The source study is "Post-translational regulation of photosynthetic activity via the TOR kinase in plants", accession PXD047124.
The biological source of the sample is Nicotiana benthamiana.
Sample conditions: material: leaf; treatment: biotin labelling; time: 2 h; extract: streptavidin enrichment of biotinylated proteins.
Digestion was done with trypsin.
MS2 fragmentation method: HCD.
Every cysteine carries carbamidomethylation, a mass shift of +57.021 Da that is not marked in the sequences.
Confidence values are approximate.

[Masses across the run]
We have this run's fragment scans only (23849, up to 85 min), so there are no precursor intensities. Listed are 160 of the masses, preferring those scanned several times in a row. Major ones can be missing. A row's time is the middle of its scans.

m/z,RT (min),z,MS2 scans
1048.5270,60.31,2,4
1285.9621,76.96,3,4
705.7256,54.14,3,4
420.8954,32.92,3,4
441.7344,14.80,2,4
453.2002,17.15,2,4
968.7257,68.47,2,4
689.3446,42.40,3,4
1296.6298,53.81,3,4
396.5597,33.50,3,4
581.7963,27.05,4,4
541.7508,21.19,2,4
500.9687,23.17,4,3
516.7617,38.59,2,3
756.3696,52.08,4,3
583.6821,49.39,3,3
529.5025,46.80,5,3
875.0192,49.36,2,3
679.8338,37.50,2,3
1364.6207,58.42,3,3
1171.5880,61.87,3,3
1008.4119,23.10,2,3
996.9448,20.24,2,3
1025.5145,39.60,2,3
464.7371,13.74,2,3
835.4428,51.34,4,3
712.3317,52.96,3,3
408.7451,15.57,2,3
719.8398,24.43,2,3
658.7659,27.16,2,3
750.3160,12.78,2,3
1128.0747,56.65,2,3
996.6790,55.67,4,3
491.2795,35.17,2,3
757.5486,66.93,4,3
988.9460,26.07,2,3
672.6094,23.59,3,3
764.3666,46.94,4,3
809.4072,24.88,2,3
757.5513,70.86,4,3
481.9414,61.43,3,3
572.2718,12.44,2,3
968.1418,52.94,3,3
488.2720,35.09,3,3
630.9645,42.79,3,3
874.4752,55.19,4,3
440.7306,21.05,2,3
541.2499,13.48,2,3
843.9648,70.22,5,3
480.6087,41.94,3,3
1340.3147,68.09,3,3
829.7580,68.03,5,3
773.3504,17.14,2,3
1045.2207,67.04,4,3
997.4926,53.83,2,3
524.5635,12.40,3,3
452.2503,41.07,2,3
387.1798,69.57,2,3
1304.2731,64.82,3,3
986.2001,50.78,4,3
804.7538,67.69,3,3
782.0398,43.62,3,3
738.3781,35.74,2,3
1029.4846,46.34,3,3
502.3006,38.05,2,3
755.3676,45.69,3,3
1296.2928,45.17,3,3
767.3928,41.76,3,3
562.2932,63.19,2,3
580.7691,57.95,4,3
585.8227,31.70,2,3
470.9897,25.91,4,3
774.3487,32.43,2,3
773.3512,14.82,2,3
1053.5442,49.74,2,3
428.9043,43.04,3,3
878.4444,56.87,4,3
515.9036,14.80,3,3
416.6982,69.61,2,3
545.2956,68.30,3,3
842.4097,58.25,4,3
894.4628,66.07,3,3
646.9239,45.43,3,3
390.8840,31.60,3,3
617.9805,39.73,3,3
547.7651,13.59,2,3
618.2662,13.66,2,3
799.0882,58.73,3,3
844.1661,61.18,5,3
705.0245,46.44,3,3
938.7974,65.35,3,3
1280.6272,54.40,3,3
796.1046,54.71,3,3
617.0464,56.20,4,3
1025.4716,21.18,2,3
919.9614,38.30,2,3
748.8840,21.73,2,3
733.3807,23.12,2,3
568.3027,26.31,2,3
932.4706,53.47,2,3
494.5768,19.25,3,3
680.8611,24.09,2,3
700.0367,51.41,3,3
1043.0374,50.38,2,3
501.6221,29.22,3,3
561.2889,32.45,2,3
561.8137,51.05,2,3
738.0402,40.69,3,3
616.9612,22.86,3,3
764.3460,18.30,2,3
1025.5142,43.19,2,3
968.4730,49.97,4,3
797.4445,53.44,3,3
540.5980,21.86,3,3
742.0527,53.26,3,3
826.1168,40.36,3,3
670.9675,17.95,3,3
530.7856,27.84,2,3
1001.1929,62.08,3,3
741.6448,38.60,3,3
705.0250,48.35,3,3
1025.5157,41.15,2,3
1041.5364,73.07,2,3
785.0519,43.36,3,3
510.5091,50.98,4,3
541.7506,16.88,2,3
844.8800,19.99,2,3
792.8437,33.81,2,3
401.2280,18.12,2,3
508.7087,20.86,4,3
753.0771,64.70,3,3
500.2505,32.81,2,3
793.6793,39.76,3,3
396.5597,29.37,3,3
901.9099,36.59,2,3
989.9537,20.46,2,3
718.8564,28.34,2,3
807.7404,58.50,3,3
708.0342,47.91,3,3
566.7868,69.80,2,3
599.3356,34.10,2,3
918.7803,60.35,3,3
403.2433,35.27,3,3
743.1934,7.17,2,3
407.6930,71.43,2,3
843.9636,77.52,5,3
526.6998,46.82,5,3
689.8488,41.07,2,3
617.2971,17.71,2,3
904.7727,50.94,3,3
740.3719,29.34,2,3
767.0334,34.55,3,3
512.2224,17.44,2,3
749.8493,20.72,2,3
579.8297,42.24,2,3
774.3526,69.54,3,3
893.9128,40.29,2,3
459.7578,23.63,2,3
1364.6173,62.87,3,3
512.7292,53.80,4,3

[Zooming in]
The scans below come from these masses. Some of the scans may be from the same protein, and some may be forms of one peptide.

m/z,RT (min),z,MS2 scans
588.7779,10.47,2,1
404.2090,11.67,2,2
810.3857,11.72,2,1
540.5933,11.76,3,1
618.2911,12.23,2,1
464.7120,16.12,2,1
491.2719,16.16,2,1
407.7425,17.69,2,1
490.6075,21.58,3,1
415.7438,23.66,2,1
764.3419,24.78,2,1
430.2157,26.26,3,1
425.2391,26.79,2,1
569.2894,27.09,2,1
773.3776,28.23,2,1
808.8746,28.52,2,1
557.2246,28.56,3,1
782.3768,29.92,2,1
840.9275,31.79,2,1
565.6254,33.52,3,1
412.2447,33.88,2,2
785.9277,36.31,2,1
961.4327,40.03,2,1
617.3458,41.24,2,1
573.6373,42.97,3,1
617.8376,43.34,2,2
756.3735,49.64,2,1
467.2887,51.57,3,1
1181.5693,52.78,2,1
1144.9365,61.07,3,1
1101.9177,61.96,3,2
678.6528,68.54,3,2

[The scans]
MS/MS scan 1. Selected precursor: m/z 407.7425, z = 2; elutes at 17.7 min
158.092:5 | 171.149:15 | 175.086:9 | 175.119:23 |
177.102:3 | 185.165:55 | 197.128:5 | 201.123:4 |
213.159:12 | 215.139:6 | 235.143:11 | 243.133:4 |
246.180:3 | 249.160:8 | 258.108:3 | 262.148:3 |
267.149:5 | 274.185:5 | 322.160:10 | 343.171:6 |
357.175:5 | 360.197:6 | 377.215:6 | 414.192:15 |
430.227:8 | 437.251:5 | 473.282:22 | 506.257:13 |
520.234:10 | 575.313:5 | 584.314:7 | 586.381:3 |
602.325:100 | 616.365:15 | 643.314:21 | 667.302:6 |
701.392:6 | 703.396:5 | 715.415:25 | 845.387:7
Ranking:
1. VIEINAR, probability 99%
From: Transmembrane 9 superfamily member (LOC104224997, A0A1U7W8T8, Nicotiana sylvestris)
Marked peaks: y1-NH3 158.092, y1 175.119, a2 185.165, b2 213.159, int IE-CO 215.139, int IE 243.133, y3-NH3 343.171, int EIN 357.175, y3 360.197, y4 473.282, y5-H2O 584.314, y5 602.325, y6 715.415

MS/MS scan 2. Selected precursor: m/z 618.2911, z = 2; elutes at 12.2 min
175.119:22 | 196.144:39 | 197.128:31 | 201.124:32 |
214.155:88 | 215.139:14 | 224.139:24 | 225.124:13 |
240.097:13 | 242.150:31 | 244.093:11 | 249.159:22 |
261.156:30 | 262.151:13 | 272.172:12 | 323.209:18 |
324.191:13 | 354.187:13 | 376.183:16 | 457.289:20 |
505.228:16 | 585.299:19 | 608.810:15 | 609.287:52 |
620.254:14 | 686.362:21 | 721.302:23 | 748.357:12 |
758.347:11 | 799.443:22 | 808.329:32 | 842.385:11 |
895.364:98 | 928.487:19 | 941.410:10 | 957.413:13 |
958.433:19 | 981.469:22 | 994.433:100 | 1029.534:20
Ranking:
1. QIVSSTDEDNK, probability 99%
From: 1,4-alpha-glucan branching enzyme (LOC104234205, A0A1U7XGH7, Nicotiana sylvestris)
Marked peaks: a2 214.155, b2-H2O 224.139, b2-NH3 225.124, b2 242.150, y2 261.156, b3-H2O 323.209, b3-NH3 324.191, y3 376.183, y4 505.228, precursor-H2O++ 609.287, y5 620.254, y6 721.302, y7 808.329, b8-H2O 842.385, y8 895.364, b9-H2O 957.413, y9 994.433

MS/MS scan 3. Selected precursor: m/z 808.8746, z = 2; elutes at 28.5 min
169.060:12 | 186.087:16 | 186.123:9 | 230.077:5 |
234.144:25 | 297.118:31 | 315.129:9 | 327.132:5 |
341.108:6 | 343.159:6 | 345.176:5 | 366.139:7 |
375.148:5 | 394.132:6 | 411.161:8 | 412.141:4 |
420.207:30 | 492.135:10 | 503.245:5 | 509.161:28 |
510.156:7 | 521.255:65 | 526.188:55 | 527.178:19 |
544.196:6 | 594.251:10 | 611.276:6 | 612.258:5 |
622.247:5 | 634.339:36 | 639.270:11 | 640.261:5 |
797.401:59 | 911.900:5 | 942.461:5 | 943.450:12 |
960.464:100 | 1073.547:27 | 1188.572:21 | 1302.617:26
Ranking:
1. EGQNDIYYITGESK, probability 99%
From: Heat shock cognate protein 80-like (LOC104215281, A0A1U7VN87, Nicotiana sylvestris)
Marked peaks: b2-H2O 169.060, int GQ 186.087, int ND 230.077, y2 234.144, b3-H2O 297.118, b3 315.129, int YY 327.132, int NDI 343.159, y3-H2O 345.176, int TGES 375.148, b4-H2O 411.161, b4-NH3 412.141, y4 420.207, y5-H2O 503.245, y5 521.255, b5-H2O 526.188, b5 544.196, y6 634.339, b6-H2O 639.270, b6-NH3 640.261, y7 797.401, y8-H2O 942.461, y8 960.464, y9 1073.547, y10 1188.572, y11 1302.617

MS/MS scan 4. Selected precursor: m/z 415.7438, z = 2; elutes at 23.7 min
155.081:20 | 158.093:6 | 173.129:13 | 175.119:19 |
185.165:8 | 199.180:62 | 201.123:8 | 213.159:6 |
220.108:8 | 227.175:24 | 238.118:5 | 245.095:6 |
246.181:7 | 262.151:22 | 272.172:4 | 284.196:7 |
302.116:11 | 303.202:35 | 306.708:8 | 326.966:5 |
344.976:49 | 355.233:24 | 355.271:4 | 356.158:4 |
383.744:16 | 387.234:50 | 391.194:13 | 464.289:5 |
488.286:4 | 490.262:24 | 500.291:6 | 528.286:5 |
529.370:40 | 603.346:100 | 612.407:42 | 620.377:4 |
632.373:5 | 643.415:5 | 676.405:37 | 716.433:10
Ranking:
1. GPM[+15.9949]LLGVK, probability 99%
From: Aconitate hydratase (LOC107759563, A0A1S3WZQ8, Nicotiana tabacum)
Marked peaks: b2 155.081, b3-CH4SO 238.118, y2 246.181, int LLG 284.196, b3 302.116, y3 303.202, y7-CH4SO++ 355.233, precursor-CH4SO++ 383.744, y7++ 387.234, b5-CH4SO 464.289, a5 500.291, b5 528.286, y5 529.370, y6-CH4SO 612.407, b7-CH4SO 620.377, y6 676.405
Likely interfering peptide: LILVESR, charge 2, m/z 415.26; its peaks: y1 175.119, b2 227.175, y2 262.151, y3 391.194, y4 490.262, y5 603.346, y6 716.433

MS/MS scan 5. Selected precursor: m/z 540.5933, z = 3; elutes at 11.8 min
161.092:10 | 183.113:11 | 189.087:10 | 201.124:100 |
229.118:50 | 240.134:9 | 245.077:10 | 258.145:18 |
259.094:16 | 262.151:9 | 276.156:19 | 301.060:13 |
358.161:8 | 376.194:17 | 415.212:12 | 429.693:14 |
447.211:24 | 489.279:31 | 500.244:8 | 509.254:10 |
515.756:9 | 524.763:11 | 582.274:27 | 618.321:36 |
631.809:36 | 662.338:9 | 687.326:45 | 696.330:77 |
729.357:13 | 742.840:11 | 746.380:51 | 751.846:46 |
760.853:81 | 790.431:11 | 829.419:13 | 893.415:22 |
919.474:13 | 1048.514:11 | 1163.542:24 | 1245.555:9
Ranking:
1. VEEVDEEKEKEEK, probability 99%
From: Heat shock cognate protein 80-like (LOC104215281, A0A1U7VN87, Nicotiana sylvestris)
Marked peaks: a2 201.124, b2 229.118, int DE 245.077, y2-H2O 258.145, int EE 259.094, y2 276.156, b3 358.161, y8-H2O++ 515.756, y8++ 524.763, y9++ 582.274, y10++ 631.809, y5 662.338, y11-H2O++ 687.326, y11++ 696.330, y12-H2O++ 751.846, y12++ 760.853, y6 790.431, y7 919.474, y8 1048.514, y9 1163.542
Likely interfering peptide: STM[+15.9949]QELNSR, charge 2, m/z 541.25; its peaks: b2 189.087, y2 262.151, y3 376.194, y4 489.279, y5 618.321, y6 746.380, y7 893.415

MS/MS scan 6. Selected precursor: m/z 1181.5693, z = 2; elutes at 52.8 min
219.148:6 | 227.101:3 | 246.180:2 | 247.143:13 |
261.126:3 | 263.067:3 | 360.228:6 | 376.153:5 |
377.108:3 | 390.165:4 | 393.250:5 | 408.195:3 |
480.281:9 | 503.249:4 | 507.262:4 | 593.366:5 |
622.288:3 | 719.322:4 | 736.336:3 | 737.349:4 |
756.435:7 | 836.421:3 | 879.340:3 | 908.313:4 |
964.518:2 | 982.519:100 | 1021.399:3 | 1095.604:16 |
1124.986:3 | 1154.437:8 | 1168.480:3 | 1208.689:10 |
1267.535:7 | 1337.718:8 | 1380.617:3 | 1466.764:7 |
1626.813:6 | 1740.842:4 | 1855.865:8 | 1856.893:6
Ranking:
1. VFIM[+15.9949]DNCEELIPEYLSFVK, probability 99%
From: Heat shock cognate protein 80-like (LOC104215281, A0A1U7VN87, Nicotiana sylvestris)
Marked peaks: a2 219.148, int PE 227.101, y2 246.180, b2 247.143, int IM[+15.9949] 261.126, int M[+15.9949]D 263.067, b3 360.228, int IM[+15.9949]D 376.153, int PEY 390.165, y3 393.250, int FIM[+15.9949] 408.195, y4 480.281, int IPEY 503.249, b4 507.262, y5 593.366, b5 622.288, b6 736.336, int PEYLSF 737.349, y6 756.435, b7-NH3 879.340, y8-H2O 964.518, y8 982.519, y9 1095.604, b9 1154.437, y10 1208.689, b10 1267.535, y11 1337.718, b11 1380.617, y12 1466.764, y13 1626.813, y14 1740.842, y15 1855.865

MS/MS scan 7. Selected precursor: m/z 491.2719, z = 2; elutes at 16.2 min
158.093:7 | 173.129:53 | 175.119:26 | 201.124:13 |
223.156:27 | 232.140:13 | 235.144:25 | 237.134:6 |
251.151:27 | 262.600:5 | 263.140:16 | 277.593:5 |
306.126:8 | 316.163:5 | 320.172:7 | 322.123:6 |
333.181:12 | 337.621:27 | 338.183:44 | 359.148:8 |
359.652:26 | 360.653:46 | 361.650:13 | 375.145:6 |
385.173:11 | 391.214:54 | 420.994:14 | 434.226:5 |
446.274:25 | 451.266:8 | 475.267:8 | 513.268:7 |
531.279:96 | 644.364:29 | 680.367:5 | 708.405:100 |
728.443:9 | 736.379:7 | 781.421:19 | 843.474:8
Ranking:
1. TVHIPTGEK, probability 90%
From: Aconitate hydratase (LOC107759563, A0A1S3WZQ8, Nicotiana tabacum)
Marked peaks: a2 173.129, b2 201.124, int HI-CO 223.156, int VH 237.134, int HI 251.151, b3-H2O 320.172, y3 333.181, b3 338.183, int PTGE 385.173, y7++ 391.214, y4 434.226, b4 451.266, y5-H2O 513.268, y5 531.279, y6 644.364, y7 781.421

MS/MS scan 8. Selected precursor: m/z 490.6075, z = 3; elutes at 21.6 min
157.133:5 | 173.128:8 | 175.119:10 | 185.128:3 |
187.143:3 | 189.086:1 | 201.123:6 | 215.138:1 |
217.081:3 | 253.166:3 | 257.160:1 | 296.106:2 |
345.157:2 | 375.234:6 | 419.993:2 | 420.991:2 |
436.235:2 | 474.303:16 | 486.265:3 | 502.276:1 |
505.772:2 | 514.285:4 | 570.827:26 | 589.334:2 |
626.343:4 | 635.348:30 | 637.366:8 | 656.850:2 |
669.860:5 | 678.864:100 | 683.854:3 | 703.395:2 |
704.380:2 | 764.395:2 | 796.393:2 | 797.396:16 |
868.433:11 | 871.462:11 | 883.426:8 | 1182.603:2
Ranking:
1. ISEIRPGQDVTVR, probability 99%
From: Aconitate hydratase (LOC107759563, A0A1S3WZQ8, Nicotiana tabacum)
Marked peaks: a2 173.128, y1 175.119, int SE-CO 189.086, b2 201.123, int SE 217.081, y2-NH3 257.160, y3 375.234, y8++ 436.235, y4 474.303, int SEIR 486.265, y9-NH3++ 505.772, y9++ 514.285, y10++ 570.827, y5 589.334, y11-H2O++ 626.343, y11++ 635.348, y12-H2O++ 669.860, y12++ 678.864, y8 871.462

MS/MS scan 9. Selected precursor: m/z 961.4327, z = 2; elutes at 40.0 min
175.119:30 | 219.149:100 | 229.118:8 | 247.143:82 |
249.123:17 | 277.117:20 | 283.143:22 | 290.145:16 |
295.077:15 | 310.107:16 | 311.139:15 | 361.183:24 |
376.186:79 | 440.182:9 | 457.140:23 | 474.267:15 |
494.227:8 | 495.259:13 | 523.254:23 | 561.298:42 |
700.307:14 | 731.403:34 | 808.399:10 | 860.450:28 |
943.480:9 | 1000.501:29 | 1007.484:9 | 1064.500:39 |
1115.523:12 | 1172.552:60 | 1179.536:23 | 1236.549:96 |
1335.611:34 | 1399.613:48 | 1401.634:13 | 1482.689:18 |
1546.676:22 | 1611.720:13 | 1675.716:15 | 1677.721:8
Ranking:
1. FVEFYGDGM[+15.9949]EGLSLADR, probability 99%
From: Aconitate hydratase (LOC107759563, A0A1S3WZQ8, Nicotiana tabacum)
Marked peaks: y1 175.119, a2 219.149, int VE 229.118, b2 247.143, int EF-CO 249.123, int EF 277.117, int FY-CO 283.143, y2 290.145, int FY 311.139, y3 361.183, b3 376.186, int EFY 440.182, y4 474.267, a4 495.259, b4 523.254, y5 561.298, y13++ 700.307, y7 731.403, y8 860.450, y9-CH4SO 943.480, y10-CH4SO 1000.501, y9 1007.484, y10 1064.500, y11-CH4SO 1115.523, y12-CH4SO 1172.552, y11 1179.536, y12 1236.549, y13-CH4SO 1335.611, y13 1399.613, y14-CH4SO 1482.689, y14 1546.676, y15-CH4SO 1611.720, y15 1675.716

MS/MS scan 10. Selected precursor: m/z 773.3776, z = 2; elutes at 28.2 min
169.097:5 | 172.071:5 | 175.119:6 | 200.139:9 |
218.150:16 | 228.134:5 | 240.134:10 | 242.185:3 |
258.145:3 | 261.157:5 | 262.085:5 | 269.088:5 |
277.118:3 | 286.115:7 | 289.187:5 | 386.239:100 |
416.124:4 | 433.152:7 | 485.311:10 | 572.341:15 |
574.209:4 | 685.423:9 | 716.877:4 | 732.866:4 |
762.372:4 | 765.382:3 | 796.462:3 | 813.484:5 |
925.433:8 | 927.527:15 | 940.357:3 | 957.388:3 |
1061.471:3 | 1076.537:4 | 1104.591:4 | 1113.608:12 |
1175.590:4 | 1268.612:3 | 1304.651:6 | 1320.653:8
Ranking:
1. GNNM[+15.9949]WNQLSVPAAK, probability 99%
From: a variant or close relative of Aconitate hydratase (LOC107759563, A0A1S3WZQ8, Nicotiana tabacum)
Marked peaks: int PA 169.097, b2 172.071, y2-H2O 200.139, y2 218.150, int PAA 240.134, int NM[+15.9949] 262.085, b3-NH3 269.088, b3 286.115, y3 289.187, y4 386.239, b4-NH3 416.124, b4 433.152, y5 485.311, y6 572.341, y7 685.423, y8-NH3 796.462, y8 813.484, y9 927.527, b8-NH3 957.388, y10 1113.608

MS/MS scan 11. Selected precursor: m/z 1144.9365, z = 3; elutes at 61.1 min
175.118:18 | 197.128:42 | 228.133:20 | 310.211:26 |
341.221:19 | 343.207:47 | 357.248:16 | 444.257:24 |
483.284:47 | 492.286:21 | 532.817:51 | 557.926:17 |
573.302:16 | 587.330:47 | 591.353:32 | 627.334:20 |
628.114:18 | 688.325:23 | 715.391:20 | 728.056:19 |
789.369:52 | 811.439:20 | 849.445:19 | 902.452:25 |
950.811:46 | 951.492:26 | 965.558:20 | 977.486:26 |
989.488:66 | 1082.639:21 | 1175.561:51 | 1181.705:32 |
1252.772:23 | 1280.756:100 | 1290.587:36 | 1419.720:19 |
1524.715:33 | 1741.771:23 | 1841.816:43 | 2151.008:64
Ranking:
1. YRPAVPIVSVVVPVLTTDSFDWSITDETPAR with an M+2 precursor, probability 99%
From: a variant or close relative of Pyruvate kinase (LOC104225052, A0A1U7WKB6, Nicotiana sylvestris)
Marked peaks: y1 175.118, int VP 197.128, int VPI 310.211, y3 343.207, y4 444.257, b9-H2O++ 483.284, b9++ 492.286, b10-H2O++ 532.817, y5 573.302, b5 587.330, b11++ 591.353, int PVLTTD 627.334, y6 688.325, y7 789.369, y8 902.452, b9-H2O 965.558, y9 989.488, b10 1082.639, y10 1175.561, b11 1181.705, a12 1252.772, b12 1280.756, y11 1290.587, y13 1524.715, y16 1841.816, y19 2151.008

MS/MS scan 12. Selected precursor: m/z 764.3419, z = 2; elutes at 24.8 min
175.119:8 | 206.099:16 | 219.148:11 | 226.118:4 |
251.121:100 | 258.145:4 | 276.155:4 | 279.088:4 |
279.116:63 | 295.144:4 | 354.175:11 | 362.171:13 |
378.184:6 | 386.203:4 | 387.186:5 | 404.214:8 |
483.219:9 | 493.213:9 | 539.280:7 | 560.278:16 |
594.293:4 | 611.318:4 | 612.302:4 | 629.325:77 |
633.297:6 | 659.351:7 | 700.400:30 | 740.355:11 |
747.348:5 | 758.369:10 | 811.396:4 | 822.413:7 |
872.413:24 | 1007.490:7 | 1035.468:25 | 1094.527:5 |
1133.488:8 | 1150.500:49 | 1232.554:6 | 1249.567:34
Ranking:
1. MFVDYNEPQQEK, probability 99%
From: Aconitate hydratase (LOC107759563, A0A1S3WZQ8, Nicotiana tabacum)
Marked peaks: int PQ 226.118, a2 251.121, y2-H2O 258.145, y2 276.155, b2 279.116, int PQQ 354.175, int FVD 362.171, b3 378.184, y3-H2O 386.203, y3-NH3 387.186, y3 404.214, int EPQQ 483.219, b4 493.213, y5-H2O 611.318, y5-NH3 612.302, y5 629.325, y6-H2O 740.355, y6 758.369, y7 872.413, y8 1035.468, y9 1150.500, y10 1249.567

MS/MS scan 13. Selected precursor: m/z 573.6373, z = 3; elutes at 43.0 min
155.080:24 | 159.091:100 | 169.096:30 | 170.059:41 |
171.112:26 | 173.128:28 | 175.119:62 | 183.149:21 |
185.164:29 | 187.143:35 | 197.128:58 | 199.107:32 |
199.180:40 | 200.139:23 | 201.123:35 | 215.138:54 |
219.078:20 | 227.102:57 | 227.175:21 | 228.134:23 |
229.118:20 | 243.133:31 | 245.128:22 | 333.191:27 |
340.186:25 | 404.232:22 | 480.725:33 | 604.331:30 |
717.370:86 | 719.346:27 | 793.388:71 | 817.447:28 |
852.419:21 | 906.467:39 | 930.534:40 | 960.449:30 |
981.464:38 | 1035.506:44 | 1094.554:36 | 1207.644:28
Ranking:
1. ITAPEILEDEWFKK, probability 90%
From: non-specific serine/threonine protein kinase (LOC104223278, A0A1U7VZ00, Nicotiana sylvestris)
Marked peaks: imm(W) 159.091, a2 187.143, b2-H2O 197.128, b2 215.138, int PEI 340.186, y9++ 604.331, y11++ 717.370, y6 852.419, y7 981.464, y8 1094.554, y9 1207.644

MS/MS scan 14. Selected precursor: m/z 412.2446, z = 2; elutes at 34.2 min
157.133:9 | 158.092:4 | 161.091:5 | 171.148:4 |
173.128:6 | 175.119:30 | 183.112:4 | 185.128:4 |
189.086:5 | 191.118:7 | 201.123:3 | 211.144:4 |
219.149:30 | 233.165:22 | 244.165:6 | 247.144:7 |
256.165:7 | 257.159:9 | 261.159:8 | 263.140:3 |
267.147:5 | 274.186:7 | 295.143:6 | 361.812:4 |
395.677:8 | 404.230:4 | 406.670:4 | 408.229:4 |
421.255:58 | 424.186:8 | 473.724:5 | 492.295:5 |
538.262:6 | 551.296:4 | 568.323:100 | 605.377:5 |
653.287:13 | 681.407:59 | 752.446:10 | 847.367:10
Ranking:
1. AALFFVR, probability 99%
From: Transmembrane 9 superfamily member (LOC104224997, A0A1U7W8T8, Nicotiana sylvestris)
Marked peaks: int AL-CO 157.133, y1-NH3 158.092, y1 175.119, int AL 185.128, int FV-CO 219.149, int LF-CO 233.165, int FV 247.144, b3 256.165, y2-NH3 257.159, int LF 261.159, int FF-CO 267.147, y2 274.186, int FF 295.143, y3-NH3 404.230, int LFF 408.229, y3 421.255, y4-NH3 551.296, y4 568.323, y5 681.407, y6 752.446

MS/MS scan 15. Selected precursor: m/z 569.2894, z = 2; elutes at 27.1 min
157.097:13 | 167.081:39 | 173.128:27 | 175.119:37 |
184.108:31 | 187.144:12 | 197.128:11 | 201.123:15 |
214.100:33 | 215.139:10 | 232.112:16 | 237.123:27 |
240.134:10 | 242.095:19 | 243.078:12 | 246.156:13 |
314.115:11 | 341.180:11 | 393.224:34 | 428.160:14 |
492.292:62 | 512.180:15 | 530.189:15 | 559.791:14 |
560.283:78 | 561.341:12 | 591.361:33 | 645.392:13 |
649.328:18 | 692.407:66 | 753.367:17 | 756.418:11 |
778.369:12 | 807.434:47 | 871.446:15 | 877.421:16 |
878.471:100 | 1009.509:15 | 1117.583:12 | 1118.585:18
Ranking:
1. QMADTVVFAR, probability 99%
From: Thioredoxin-like protein CDSP32, chloroplastic (LOC104220822, A0A1U7VUN9, Nicotiana sylvestris)
Marked peaks: int TV-CO 173.128, y1 175.119, int TV 201.123, a2 232.112, b2-H2O 242.095, b2-NH3 243.078, y2 246.156, b3-NH3 314.115, y3 393.224, b4-H2O 428.160, y4 492.292, b5-NH3 530.189, precursor-H2O++ 560.283, y5 591.361, y6 692.407, y7 807.434, y8 878.471, y9 1009.509

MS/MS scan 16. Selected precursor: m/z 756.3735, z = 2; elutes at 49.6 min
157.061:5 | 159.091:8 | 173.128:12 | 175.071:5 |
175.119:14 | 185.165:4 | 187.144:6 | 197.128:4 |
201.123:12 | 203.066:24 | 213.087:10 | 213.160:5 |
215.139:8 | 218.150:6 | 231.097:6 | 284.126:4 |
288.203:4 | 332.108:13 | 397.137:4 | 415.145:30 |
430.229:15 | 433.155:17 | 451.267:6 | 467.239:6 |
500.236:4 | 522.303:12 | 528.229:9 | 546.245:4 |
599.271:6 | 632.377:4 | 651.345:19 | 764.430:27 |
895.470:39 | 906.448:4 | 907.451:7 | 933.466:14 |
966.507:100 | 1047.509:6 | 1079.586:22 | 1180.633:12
Ranking:
1. SDETIAMIEAYLR, probability 99%
From: Aconitate hydratase (LOC107759563, A0A1S3WZQ8, Nicotiana tabacum)
Marked peaks: a2 175.071, y1 175.119, int TI-CO 187.144, int TI-H2O 197.128, b2 203.066, int ET-H2O 213.087, int TI 215.139, int ET 231.097, y2 288.203, b3 332.108, b4-H2O 415.145, b4 433.155, y3 451.267, y4 522.303, b5-H2O 528.229, b5 546.245, b6-H2O 599.271, y5 651.345, y6 764.430, y7 895.470, y8 966.507, y9 1079.586, y10 1180.633

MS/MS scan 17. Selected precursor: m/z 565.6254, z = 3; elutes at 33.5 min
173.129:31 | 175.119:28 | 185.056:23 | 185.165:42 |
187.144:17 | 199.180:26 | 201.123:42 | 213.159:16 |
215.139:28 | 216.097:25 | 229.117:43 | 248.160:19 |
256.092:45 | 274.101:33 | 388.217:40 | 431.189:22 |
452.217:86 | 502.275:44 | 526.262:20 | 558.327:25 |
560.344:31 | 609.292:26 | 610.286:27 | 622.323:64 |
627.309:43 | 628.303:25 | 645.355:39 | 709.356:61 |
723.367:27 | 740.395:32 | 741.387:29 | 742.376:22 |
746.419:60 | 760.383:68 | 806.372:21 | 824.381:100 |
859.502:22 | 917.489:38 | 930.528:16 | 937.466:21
Ranking:
1. TNNTLTIIDSGIGM[+15.9949]TK, probability 99%
From: Heat shock cognate protein 80-like (LOC104215281, A0A1U7VN87, Nicotiana sylvestris)
Marked peaks: b2 216.097, y2 248.160, y4-CH4SO 388.217, b4 431.189, y4 452.217, b5-H2O 526.262, y6-CH4SO 558.327, y6 622.323, b6-H2O 627.309, y7-CH4SO 645.355, y7 709.356, y14++ 740.395, y8-CH4SO 760.383, y8-H2O 806.372, y8 824.381, y9 937.466

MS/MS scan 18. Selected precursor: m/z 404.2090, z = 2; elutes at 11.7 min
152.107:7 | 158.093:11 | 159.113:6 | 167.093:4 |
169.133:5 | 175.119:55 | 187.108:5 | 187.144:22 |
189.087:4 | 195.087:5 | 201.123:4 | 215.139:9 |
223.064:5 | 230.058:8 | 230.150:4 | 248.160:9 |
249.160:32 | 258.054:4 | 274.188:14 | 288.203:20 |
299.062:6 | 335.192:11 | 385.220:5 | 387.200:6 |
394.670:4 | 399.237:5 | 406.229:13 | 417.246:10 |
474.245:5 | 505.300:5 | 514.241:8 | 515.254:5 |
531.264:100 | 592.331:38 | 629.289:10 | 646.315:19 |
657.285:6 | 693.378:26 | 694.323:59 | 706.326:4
Ranking:
1. IYGGNQR, probability 98%
From: 40S ribosomal protein S19-3-like (LOC104246034, A0A1U7YDP2, Nicotiana sylvestris)
Marked peaks: y1-NH3 158.093, y1 175.119, a2 249.160, y4 474.245, y5-NH3 514.241, y5 531.264, y6 694.323

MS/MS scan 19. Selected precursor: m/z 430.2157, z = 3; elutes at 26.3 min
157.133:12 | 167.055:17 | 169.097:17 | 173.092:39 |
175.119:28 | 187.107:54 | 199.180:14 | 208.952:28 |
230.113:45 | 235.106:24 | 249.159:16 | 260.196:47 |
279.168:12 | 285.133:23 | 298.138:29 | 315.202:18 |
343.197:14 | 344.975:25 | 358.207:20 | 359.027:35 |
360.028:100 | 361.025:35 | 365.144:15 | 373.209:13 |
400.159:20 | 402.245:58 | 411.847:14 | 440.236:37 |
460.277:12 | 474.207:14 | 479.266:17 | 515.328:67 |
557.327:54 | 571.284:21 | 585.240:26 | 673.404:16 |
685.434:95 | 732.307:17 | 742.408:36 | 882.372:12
Ranking:
1. FDFHGQPAELK, probability 99%
From: Aconitate hydratase (LOC107759563, A0A1S3WZQ8, Nicotiana tabacum)
Marked peaks: a2 235.106, y2 260.196, y5++ 279.168, int PAE 298.138, y6++ 343.197, int DFH 400.159, y8++ 440.236, y4 460.277, y5 557.327, y10++ 571.284, b6 732.307, y7 742.408
Likely interfering peptide: TAGLIGLGR, charge 2, m/z 429.26; its peaks: b2 173.092, y1 175.119, b3 230.113, y4 402.245, y5 515.328, y7 685.434

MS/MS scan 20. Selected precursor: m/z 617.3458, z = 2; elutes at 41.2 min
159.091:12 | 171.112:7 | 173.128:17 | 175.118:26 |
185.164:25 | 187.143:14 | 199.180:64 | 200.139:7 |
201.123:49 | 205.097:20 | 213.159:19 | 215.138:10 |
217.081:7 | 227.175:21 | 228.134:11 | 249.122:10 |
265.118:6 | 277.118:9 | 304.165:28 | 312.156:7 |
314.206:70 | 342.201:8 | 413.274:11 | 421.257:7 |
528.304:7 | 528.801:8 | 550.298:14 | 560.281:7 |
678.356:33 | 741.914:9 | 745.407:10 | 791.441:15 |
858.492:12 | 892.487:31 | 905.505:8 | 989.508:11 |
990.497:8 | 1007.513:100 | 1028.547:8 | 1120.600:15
Ranking:
1. LLDTLQEFVR, probability 99%
From: Probable clathrin assembly protein At4g32285 isoform X1 (LOC104240865, A0A1U7Y5J6, Nicotiana sylvestris)
Marked peaks: y1 175.118, int TL-CO 187.143, a2 199.180, int TL 215.138, int DT 217.081, b2 227.175, int EF-CO 249.122, int EF 277.118, a3 314.206, b3 342.201, y3 421.257, y4 550.298, y5 678.356, y6 791.441, y7 892.487, y8-H2O 989.508, y8 1007.513, y9 1120.600

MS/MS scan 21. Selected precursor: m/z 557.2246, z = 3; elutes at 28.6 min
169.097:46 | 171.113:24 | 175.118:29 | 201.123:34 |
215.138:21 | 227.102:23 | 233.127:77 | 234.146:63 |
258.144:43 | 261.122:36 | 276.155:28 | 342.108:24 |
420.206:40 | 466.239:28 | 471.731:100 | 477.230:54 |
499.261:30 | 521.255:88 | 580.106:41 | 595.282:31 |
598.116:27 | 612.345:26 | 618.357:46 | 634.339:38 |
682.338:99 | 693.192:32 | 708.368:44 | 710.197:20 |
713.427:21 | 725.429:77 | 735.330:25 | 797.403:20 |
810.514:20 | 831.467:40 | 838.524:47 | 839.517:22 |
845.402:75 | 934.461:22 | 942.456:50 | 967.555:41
Ranking:
1. EGQNDIYYITGESK with an iron(III) ion in place of three protons (+52.911 Da) (unlocalised), probability 40%
2. none of these, probability 60%
From: Heat shock cognate protein 80-like (LOC104215281, A0A1U7VN87, Nicotiana sylvestris), if the peptide is right
Marked peaks: y2 234.146, y4 420.206, y8-H2O++ 471.731, y5 521.255, y6 634.339, b6 710.197, y7 797.403, y8-H2O 942.456

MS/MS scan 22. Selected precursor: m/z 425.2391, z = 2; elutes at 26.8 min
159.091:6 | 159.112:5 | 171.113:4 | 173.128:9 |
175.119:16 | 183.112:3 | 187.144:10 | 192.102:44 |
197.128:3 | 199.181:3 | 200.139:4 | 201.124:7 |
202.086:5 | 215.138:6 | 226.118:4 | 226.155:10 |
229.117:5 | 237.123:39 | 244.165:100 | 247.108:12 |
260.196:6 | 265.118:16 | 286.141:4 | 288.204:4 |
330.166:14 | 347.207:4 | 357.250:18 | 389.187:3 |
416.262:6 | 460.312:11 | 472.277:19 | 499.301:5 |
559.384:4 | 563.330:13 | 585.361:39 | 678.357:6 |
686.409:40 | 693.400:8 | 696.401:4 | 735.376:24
Ranking:
1. YTIDLPK, probability 99%
From: a variant or close relative of Aconitate hydratase (LOC107759563, A0A1S3WZQ8, Nicotiana tabacum)
Marked peaks: int TI-CO 187.144, int TI-H2O 197.128, int ID-CO 201.124, int TI 215.138, y2-H2O 226.155, int ID 229.117, a2 237.123, y2 244.165, b2-H2O 247.108, b2 265.118, int TID 330.166, y3 357.250, y4 472.277, y5 585.361, y6 686.409

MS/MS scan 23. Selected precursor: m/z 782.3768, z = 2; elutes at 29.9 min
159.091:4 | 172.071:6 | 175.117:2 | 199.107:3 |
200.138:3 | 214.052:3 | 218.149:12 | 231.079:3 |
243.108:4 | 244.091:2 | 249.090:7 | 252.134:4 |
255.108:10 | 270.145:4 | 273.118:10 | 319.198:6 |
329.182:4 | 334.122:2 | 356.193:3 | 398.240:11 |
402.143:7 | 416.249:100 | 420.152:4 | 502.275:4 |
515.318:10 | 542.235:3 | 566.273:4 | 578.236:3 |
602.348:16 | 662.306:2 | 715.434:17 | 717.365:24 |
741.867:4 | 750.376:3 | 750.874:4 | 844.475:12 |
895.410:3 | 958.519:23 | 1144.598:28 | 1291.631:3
Ranking:
1. GNTM[+15.9949]WNELSVPTAK, probability 99%
From: Aconitate hydratase (LOC107759563, A0A1S3WZQ8, Nicotiana tabacum)
Marked peaks: imm(W) 159.091, b2 172.071, int PT 199.107, y2-H2O 200.138, y2 218.149, int TM[+15.9949]-H2O 231.079, int NE 244.091, int TM[+15.9949] 249.090, int PTA-H2O 252.134, b3-H2O 255.108, int PTA 270.145, b3 273.118, y3 319.198, int M[+15.9949]W 334.122, y4-H2O 398.240, b4-H2O 402.143, y4 416.249, b4 420.152, y5 515.318, b5-CH4SO 542.235, y6 602.348, y7 715.434, precursor-CH4SO++ 750.376, precursor-CH4SO++ 13C 750.874, y8 844.475, y9 958.519, y10 1144.598, y11 1291.631

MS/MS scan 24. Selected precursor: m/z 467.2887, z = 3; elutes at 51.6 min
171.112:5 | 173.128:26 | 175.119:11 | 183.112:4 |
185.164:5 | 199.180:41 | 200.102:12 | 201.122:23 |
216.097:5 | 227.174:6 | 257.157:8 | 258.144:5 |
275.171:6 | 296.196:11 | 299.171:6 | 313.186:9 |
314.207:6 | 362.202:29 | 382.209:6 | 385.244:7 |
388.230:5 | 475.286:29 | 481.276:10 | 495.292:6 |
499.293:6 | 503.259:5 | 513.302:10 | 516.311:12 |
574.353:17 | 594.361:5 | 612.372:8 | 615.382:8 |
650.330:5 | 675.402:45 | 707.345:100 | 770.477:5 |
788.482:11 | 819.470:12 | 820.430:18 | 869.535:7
Ranking:
1. LSIAQVLTVISQK, probability 99%
From: 60S ribosomal protein L35-like isoform X1 (LOC104238137, A0A1U7XUX8, Nicotiana sylvestris)
Marked peaks: a2 173.128, b2-H2O 183.112, int AQ 200.102, b2 201.122, int SQ 216.097, y2-NH3 258.144, y2 275.171, b3-H2O 296.196, int AQV 299.171, int IAQ 313.186, b3 314.207, y3 362.202, b4 385.244, y4 475.286, b5-H2O 495.292, b5 513.302, y5 574.353, b6-H2O 594.361, b6 612.372, y6 675.402, y7-H2O 770.477, y7 788.482, y8-H2O 869.535
Likely interfering peptide: IIGFDNVR, charge 2, m/z 467.26; its peaks: y1 175.119, b2 227.174, y3 388.230, y4 503.259, y6 707.345, y7 820.430

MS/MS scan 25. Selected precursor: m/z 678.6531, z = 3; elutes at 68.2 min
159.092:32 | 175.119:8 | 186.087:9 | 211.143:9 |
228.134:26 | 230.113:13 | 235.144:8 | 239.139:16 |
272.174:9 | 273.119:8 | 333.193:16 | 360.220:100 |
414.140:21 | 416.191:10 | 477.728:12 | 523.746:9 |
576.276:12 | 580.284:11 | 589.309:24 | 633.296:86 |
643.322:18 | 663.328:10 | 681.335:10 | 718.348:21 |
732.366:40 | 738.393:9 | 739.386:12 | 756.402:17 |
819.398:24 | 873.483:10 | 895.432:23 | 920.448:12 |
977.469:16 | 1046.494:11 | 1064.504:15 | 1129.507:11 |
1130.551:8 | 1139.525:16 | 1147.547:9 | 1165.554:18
Ranking: no peptide assigned
Seems to contain ions of: INTQWLLTSGTTEANAWK, charge 3, m/z 678.68; its peaks: b2 228.134, y2 333.193, y5 589.309, b5 643.322, y6 718.348, b6 756.402, y7 819.398, y8 920.448, y9 977.469, y10 1064.504, y11 1165.554

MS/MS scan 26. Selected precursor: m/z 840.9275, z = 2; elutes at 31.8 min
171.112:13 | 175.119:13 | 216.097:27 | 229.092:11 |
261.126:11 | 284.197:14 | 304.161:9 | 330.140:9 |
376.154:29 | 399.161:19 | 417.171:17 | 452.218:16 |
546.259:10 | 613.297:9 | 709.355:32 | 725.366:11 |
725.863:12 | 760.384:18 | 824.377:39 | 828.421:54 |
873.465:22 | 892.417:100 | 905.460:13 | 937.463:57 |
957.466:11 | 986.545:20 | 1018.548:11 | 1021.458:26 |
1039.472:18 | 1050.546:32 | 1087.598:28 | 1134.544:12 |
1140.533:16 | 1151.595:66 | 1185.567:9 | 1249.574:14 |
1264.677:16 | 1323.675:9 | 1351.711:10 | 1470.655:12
Ranking:
1. TNNSLTIIDSGIGM[+15.9949]TK, probability 99%
From: a variant or close relative of Heat shock cognate protein 80-like (LOC104215281, A0A1U7VN87, Nicotiana sylvestris)
Marked peaks: b2 216.097, int NN 229.092, b3 330.140, b4-H2O 399.161, b4 417.171, y4 452.218, b6-H2O 613.297, y7 709.355, y8-CH4SO 760.384, y8 824.377, y9-CH4SO 873.465, y9 937.463, y10-CH4SO 986.545, y10 1050.546, y11-CH4SO 1087.598, y11 1151.595, y12 1264.677, y13 1351.711
Likely interfering peptide: AVLM[+15.9949]DLEPGTM[+15.9949]DSIR, charge 2, m/z 840.40; its peaks: b2 171.112, y1 175.119, b3 284.197, b5 546.259, y8 892.417, y9 1021.458, y10 1134.544, y11 1249.574

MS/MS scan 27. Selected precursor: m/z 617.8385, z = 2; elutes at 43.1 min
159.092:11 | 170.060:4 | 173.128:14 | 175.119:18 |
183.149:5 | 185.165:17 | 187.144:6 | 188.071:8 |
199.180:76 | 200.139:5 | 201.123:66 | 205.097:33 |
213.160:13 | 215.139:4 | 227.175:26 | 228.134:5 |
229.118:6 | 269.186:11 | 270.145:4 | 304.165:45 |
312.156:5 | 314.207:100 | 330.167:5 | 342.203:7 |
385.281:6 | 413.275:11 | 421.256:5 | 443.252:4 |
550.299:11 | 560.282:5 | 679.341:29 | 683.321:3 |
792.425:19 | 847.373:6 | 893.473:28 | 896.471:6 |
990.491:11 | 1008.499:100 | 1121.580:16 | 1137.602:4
Ranking:
1. LLDTLEEFVR, probability 99%
From: Probable clathrin assembly protein At4g32285 isoform X1 (LOC104240865, A0A1U7Y5J6, Nicotiana sylvestris) (or a close relative)
Marked peaks: y1 175.119, int TL-CO 187.144, a2 199.180, int LD-CO 201.123, int TL 215.139, b2 227.175, int LD 229.118, int LDT-H2O 312.156, a3 314.207, int LDT 330.167, b3 342.203, y3 421.256, b4 443.252, y4 550.299, y5 679.341, y6 792.425, y7 893.473, y8-H2O 990.491, y8 1008.499, y9 1121.580

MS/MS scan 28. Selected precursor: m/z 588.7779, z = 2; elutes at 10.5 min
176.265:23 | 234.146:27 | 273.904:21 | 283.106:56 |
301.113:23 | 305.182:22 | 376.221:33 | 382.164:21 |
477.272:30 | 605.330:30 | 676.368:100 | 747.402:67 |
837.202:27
Ranking:
1. EGNEAAQTAASK, probability 99%
From: Oxalate--CoA ligase (LOC104248506, A0A1U7YM71, Nicotiana sylvestris)
Marked peaks: y2 234.146, b3-H2O 283.106, b3 301.113, y3 305.182, y4 376.221, y5 477.272, y6 605.330, y7 676.368, y8 747.402

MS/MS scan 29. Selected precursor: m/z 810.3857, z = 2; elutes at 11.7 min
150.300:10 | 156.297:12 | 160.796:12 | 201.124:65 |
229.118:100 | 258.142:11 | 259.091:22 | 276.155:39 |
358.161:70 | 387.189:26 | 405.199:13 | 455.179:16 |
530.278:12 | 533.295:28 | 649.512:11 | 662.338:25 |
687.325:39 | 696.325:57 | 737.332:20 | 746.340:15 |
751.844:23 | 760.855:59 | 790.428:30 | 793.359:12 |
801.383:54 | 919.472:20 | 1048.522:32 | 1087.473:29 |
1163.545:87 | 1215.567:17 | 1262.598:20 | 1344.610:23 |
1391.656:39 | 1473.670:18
Same neutral mass as scan 5, in a different charge state and at about the same time. Shared peaks include that scan's y2, y5, y6, y7, y8, y9, y11++ and y12++.
Ranking:
1. VEEVDEEKEKEEK, probability 99%
From: Heat shock cognate protein 80-like (LOC104215281, A0A1U7VN87, Nicotiana sylvestris)
Marked peaks: a2 201.124, b2 229.118, y2-H2O 258.142, int EE 259.091, y2 276.155, b3 358.161, y3-H2O 387.189, y3 405.199, y4 533.295, y5 662.338, y11-H2O++ 687.325, y11++ 696.325, b12++ 737.332, y12-H2O++ 751.844, y12++ 760.855, y6 790.428, precursor-H2O++ 801.383, y7 919.472, y8 1048.522, b9 1087.473, y9 1163.545, b10 1215.567, y10 1262.598, b11 1344.610, y11 1391.656, b12 1473.670

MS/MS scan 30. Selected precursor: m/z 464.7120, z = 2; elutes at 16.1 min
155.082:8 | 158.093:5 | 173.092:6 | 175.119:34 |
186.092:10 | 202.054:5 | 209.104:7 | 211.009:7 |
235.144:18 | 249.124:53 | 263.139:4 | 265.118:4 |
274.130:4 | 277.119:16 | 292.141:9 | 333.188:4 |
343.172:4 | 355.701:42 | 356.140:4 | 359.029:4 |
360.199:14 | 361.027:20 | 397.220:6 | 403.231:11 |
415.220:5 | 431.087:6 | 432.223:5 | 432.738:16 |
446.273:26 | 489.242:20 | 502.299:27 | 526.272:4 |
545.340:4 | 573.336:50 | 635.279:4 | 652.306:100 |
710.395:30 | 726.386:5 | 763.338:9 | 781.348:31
Ranking:
1. FEYENAR, probability 99%
From: Lipid phosphate phosphatase gamma, chloroplastic (LOC104237486, A0A1U7XGD9, Nicotiana sylvestris)
Marked peaks: y1-NH3 158.093, y1 175.119, a2 249.124, b2 277.119, y3-NH3 343.172, y3 360.199, y4 489.242, y5-NH3 635.279, y5 652.306, y6-H2O 763.338, y6 781.348
Likely interfering peptide: AM[+15.9949]HAVIDR, charge 2, m/z 464.74; its peaks: b3 356.140, y3 403.231, y4 502.299, y5 573.336, y6 710.395

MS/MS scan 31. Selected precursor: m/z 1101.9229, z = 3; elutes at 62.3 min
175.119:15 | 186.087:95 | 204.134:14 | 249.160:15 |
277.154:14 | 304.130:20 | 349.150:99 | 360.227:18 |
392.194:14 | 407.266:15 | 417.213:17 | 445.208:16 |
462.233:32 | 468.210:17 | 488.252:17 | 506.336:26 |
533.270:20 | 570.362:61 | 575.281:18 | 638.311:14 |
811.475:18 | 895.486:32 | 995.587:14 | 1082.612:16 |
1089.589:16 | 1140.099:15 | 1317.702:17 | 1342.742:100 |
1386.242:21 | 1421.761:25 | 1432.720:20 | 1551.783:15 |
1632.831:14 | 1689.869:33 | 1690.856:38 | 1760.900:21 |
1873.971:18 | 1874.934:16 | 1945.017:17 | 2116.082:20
Ranking:
1. ANYLASPPLVVAYALAGTVDIDFEKDPIGVGK, probability 99%
From: Aconitate hydratase (LOC107759563, A0A1S3WZQ8, Nicotiana tabacum)
Marked peaks: b2 186.087, y2 204.134, int YL-CO 249.160, int YL 277.154, b3 349.150, y4 360.227, int PPLV 407.266, b4-NH3 445.208, b4 462.233, int PPLVV 506.336, b5 533.270, y6 570.362, y10 1089.589, y12 1317.702, y26++ 1342.742, y27++ 1386.242, y28++ 1421.761, y13 1432.720, y15 1632.831, y16 1689.869, y17 1760.900, y18 1873.971, y19 1945.017

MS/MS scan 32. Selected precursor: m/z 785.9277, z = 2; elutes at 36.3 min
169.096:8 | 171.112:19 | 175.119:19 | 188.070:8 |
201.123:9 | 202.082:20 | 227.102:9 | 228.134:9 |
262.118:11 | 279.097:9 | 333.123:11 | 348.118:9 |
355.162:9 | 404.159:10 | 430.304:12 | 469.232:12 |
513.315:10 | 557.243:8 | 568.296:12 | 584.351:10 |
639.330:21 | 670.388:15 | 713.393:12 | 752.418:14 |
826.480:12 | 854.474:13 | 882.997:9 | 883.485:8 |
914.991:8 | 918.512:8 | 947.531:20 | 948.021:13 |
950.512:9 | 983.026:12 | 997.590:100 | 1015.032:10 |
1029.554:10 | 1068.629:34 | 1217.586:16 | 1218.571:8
Ranking:
1. VASNMAPELEVAIVK, probability 90%
From: Probable clathrin assembly protein At4g32285 isoform X1 (LOC104240865, A0A1U7Y5J6, Nicotiana sylvestris)
Marked peaks: b2 171.112, int SNM 333.123, b4-NH3 355.162, int ASNM 404.159, y4 430.304, int PELE 469.232, b6-NH3 557.243, int PELEV 568.296, int PELEVA 639.330, y9 997.590, y10 1068.629

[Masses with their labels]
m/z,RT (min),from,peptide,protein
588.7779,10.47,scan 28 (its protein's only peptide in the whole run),EGNEAAQTAASK,Oxalate--CoA ligase (A0A1U7YM71) (rests on one peptide)
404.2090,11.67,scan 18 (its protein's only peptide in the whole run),IYGGNQR,40S ribosomal protein S19-3-like (A0A1U7YDP2) (rests on one peptide)
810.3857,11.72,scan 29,VEEVDEEKEKEEK,Heat shock cognate protein 80-like (A0A1U7VN87)
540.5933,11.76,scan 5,VEEVDEEKEKEEK,Heat shock cognate protein 80-like (A0A1U7VN87)
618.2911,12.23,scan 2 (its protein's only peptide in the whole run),QIVSSTDEDNK,"1,4-alpha-glucan branching enzyme (A0A1U7XGH7) (rests on one peptide)"
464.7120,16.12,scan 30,FEYENAR,"Lipid phosphate phosphatase gamma, chloroplastic (A0A1U7XGD9)"
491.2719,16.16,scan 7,TVHIPTGEK,Aconitate hydratase (A0A1S3WZQ8)
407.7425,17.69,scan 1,VIEINAR,Transmembrane 9 superfamily member (A0A1U7W8T8)
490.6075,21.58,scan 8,ISEIRPGQDVTVR,Aconitate hydratase (A0A1S3WZQ8)
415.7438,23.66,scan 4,GPM[+15.9949]LLGVK,Aconitate hydratase (A0A1S3WZQ8)
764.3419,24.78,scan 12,MFVDYNEPQQEK,Aconitate hydratase (A0A1S3WZQ8)
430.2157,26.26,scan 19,FDFHGQPAELK,Aconitate hydratase (A0A1S3WZQ8)
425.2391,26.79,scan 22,YTIDLPK,a variant or close relative of Aconitate hydratase (A0A1S3WZQ8)
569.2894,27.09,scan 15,QMADTVVFAR,"Thioredoxin-like protein CDSP32, chloroplastic (A0A1U7VUN9)"
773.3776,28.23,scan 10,GNNM[+15.9949]WNQLSVPAAK,a variant or close relative of Aconitate hydratase (A0A1S3WZQ8)
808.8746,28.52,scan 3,EGQNDIYYITGESK,Heat shock cognate protein 80-like (A0A1U7VN87)
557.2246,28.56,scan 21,"EGQNDIYYITGESK plus an iron(III) ion in place of three protons (+52.911 Da), site not determined (only a guess)","Heat shock cognate protein 80-like (A0A1U7VN87), if the peptide is right"
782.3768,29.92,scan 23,GNTM[+15.9949]WNELSVPTAK,Aconitate hydratase (A0A1S3WZQ8)
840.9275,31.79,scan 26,TNNSLTIIDSGIGM[+15.9949]TK,a variant or close relative of Heat shock cognate protein 80-like (A0A1U7VN87)
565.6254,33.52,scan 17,TNNTLTIIDSGIGM[+15.9949]TK,Heat shock cognate protein 80-like (A0A1U7VN87)
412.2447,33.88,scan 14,AALFFVR,Transmembrane 9 superfamily member (A0A1U7W8T8)
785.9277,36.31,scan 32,VASNMAPELEVAIVK,Probable clathrin assembly protein At4g32285 isoform X1 (A0A1U7Y5J6)
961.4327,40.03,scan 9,FVEFYGDGM[+15.9949]EGLSLADR,Aconitate hydratase (A0A1S3WZQ8)
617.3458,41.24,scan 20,LLDTLQEFVR,Probable clathrin assembly protein At4g32285 isoform X1 (A0A1U7Y5J6)
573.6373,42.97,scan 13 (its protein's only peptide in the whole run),ITAPEILEDEWFKK,non-specific serine/threonine protein kinase (A0A1U7VZ00) (rests on one peptide)
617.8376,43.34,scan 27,LLDTLEEFVR,Probable clathrin assembly protein At4g32285 isoform X1 (A0A1U7Y5J6) (or a close relative)
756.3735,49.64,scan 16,SDETIAMIEAYLR,Aconitate hydratase (A0A1S3WZQ8)
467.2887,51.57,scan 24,LSIAQVLTVISQK,60S ribosomal protein L35-like isoform X1 (A0A1U7XUX8)
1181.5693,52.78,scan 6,VFIM[+15.9949]DNCEELIPEYLSFVK,Heat shock cognate protein 80-like (A0A1U7VN87)
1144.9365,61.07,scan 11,YRPAVPIVSVVVPVLTTDSFDWSITDETPAR with an M+2 precursor,a variant or close relative of Pyruvate kinase (A0A1U7WKB6)
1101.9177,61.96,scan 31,ANYLASPPLVVAYALAGTVDIDFEKDPIGVGK,Aconitate hydratase (A0A1S3WZQ8)
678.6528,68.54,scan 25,unknown,-

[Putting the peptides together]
- Scans 1 and 14: 2 peptides of Transmembrane 9 superfamily member (LOC104224997, A0A1U7W8T8, Nicotiana sylvestris). These scans cover residues 171-177 and 578-584 of its 593 residues.
- Scans 3, 5, 6, 17, 26 and 29: 5 peptides of Heat shock cognate protein 80-like (LOC104215281, A0A1U7VN87, Nicotiana sylvestris) or of its close relatives. Scan 21 may belong here too.
- Scans 4, 7, 8, 9, 10, 12, 16, 19, 22, 23 and 31: 11 peptides of Aconitate hydratase (LOC107759563, A0A1S3WZQ8, Nicotiana tabacum) or of its close relatives.
- Scans 20, 27 and 32: 3 peptides of Probable clathrin assembly protein At4g32285 isoform X1 (LOC104240865, A0A1U7Y5J6, Nicotiana sylvestris). These scans cover residues 24-38 and 343-352 of its 665 residues. 1 of the peptides could also come from a close relative.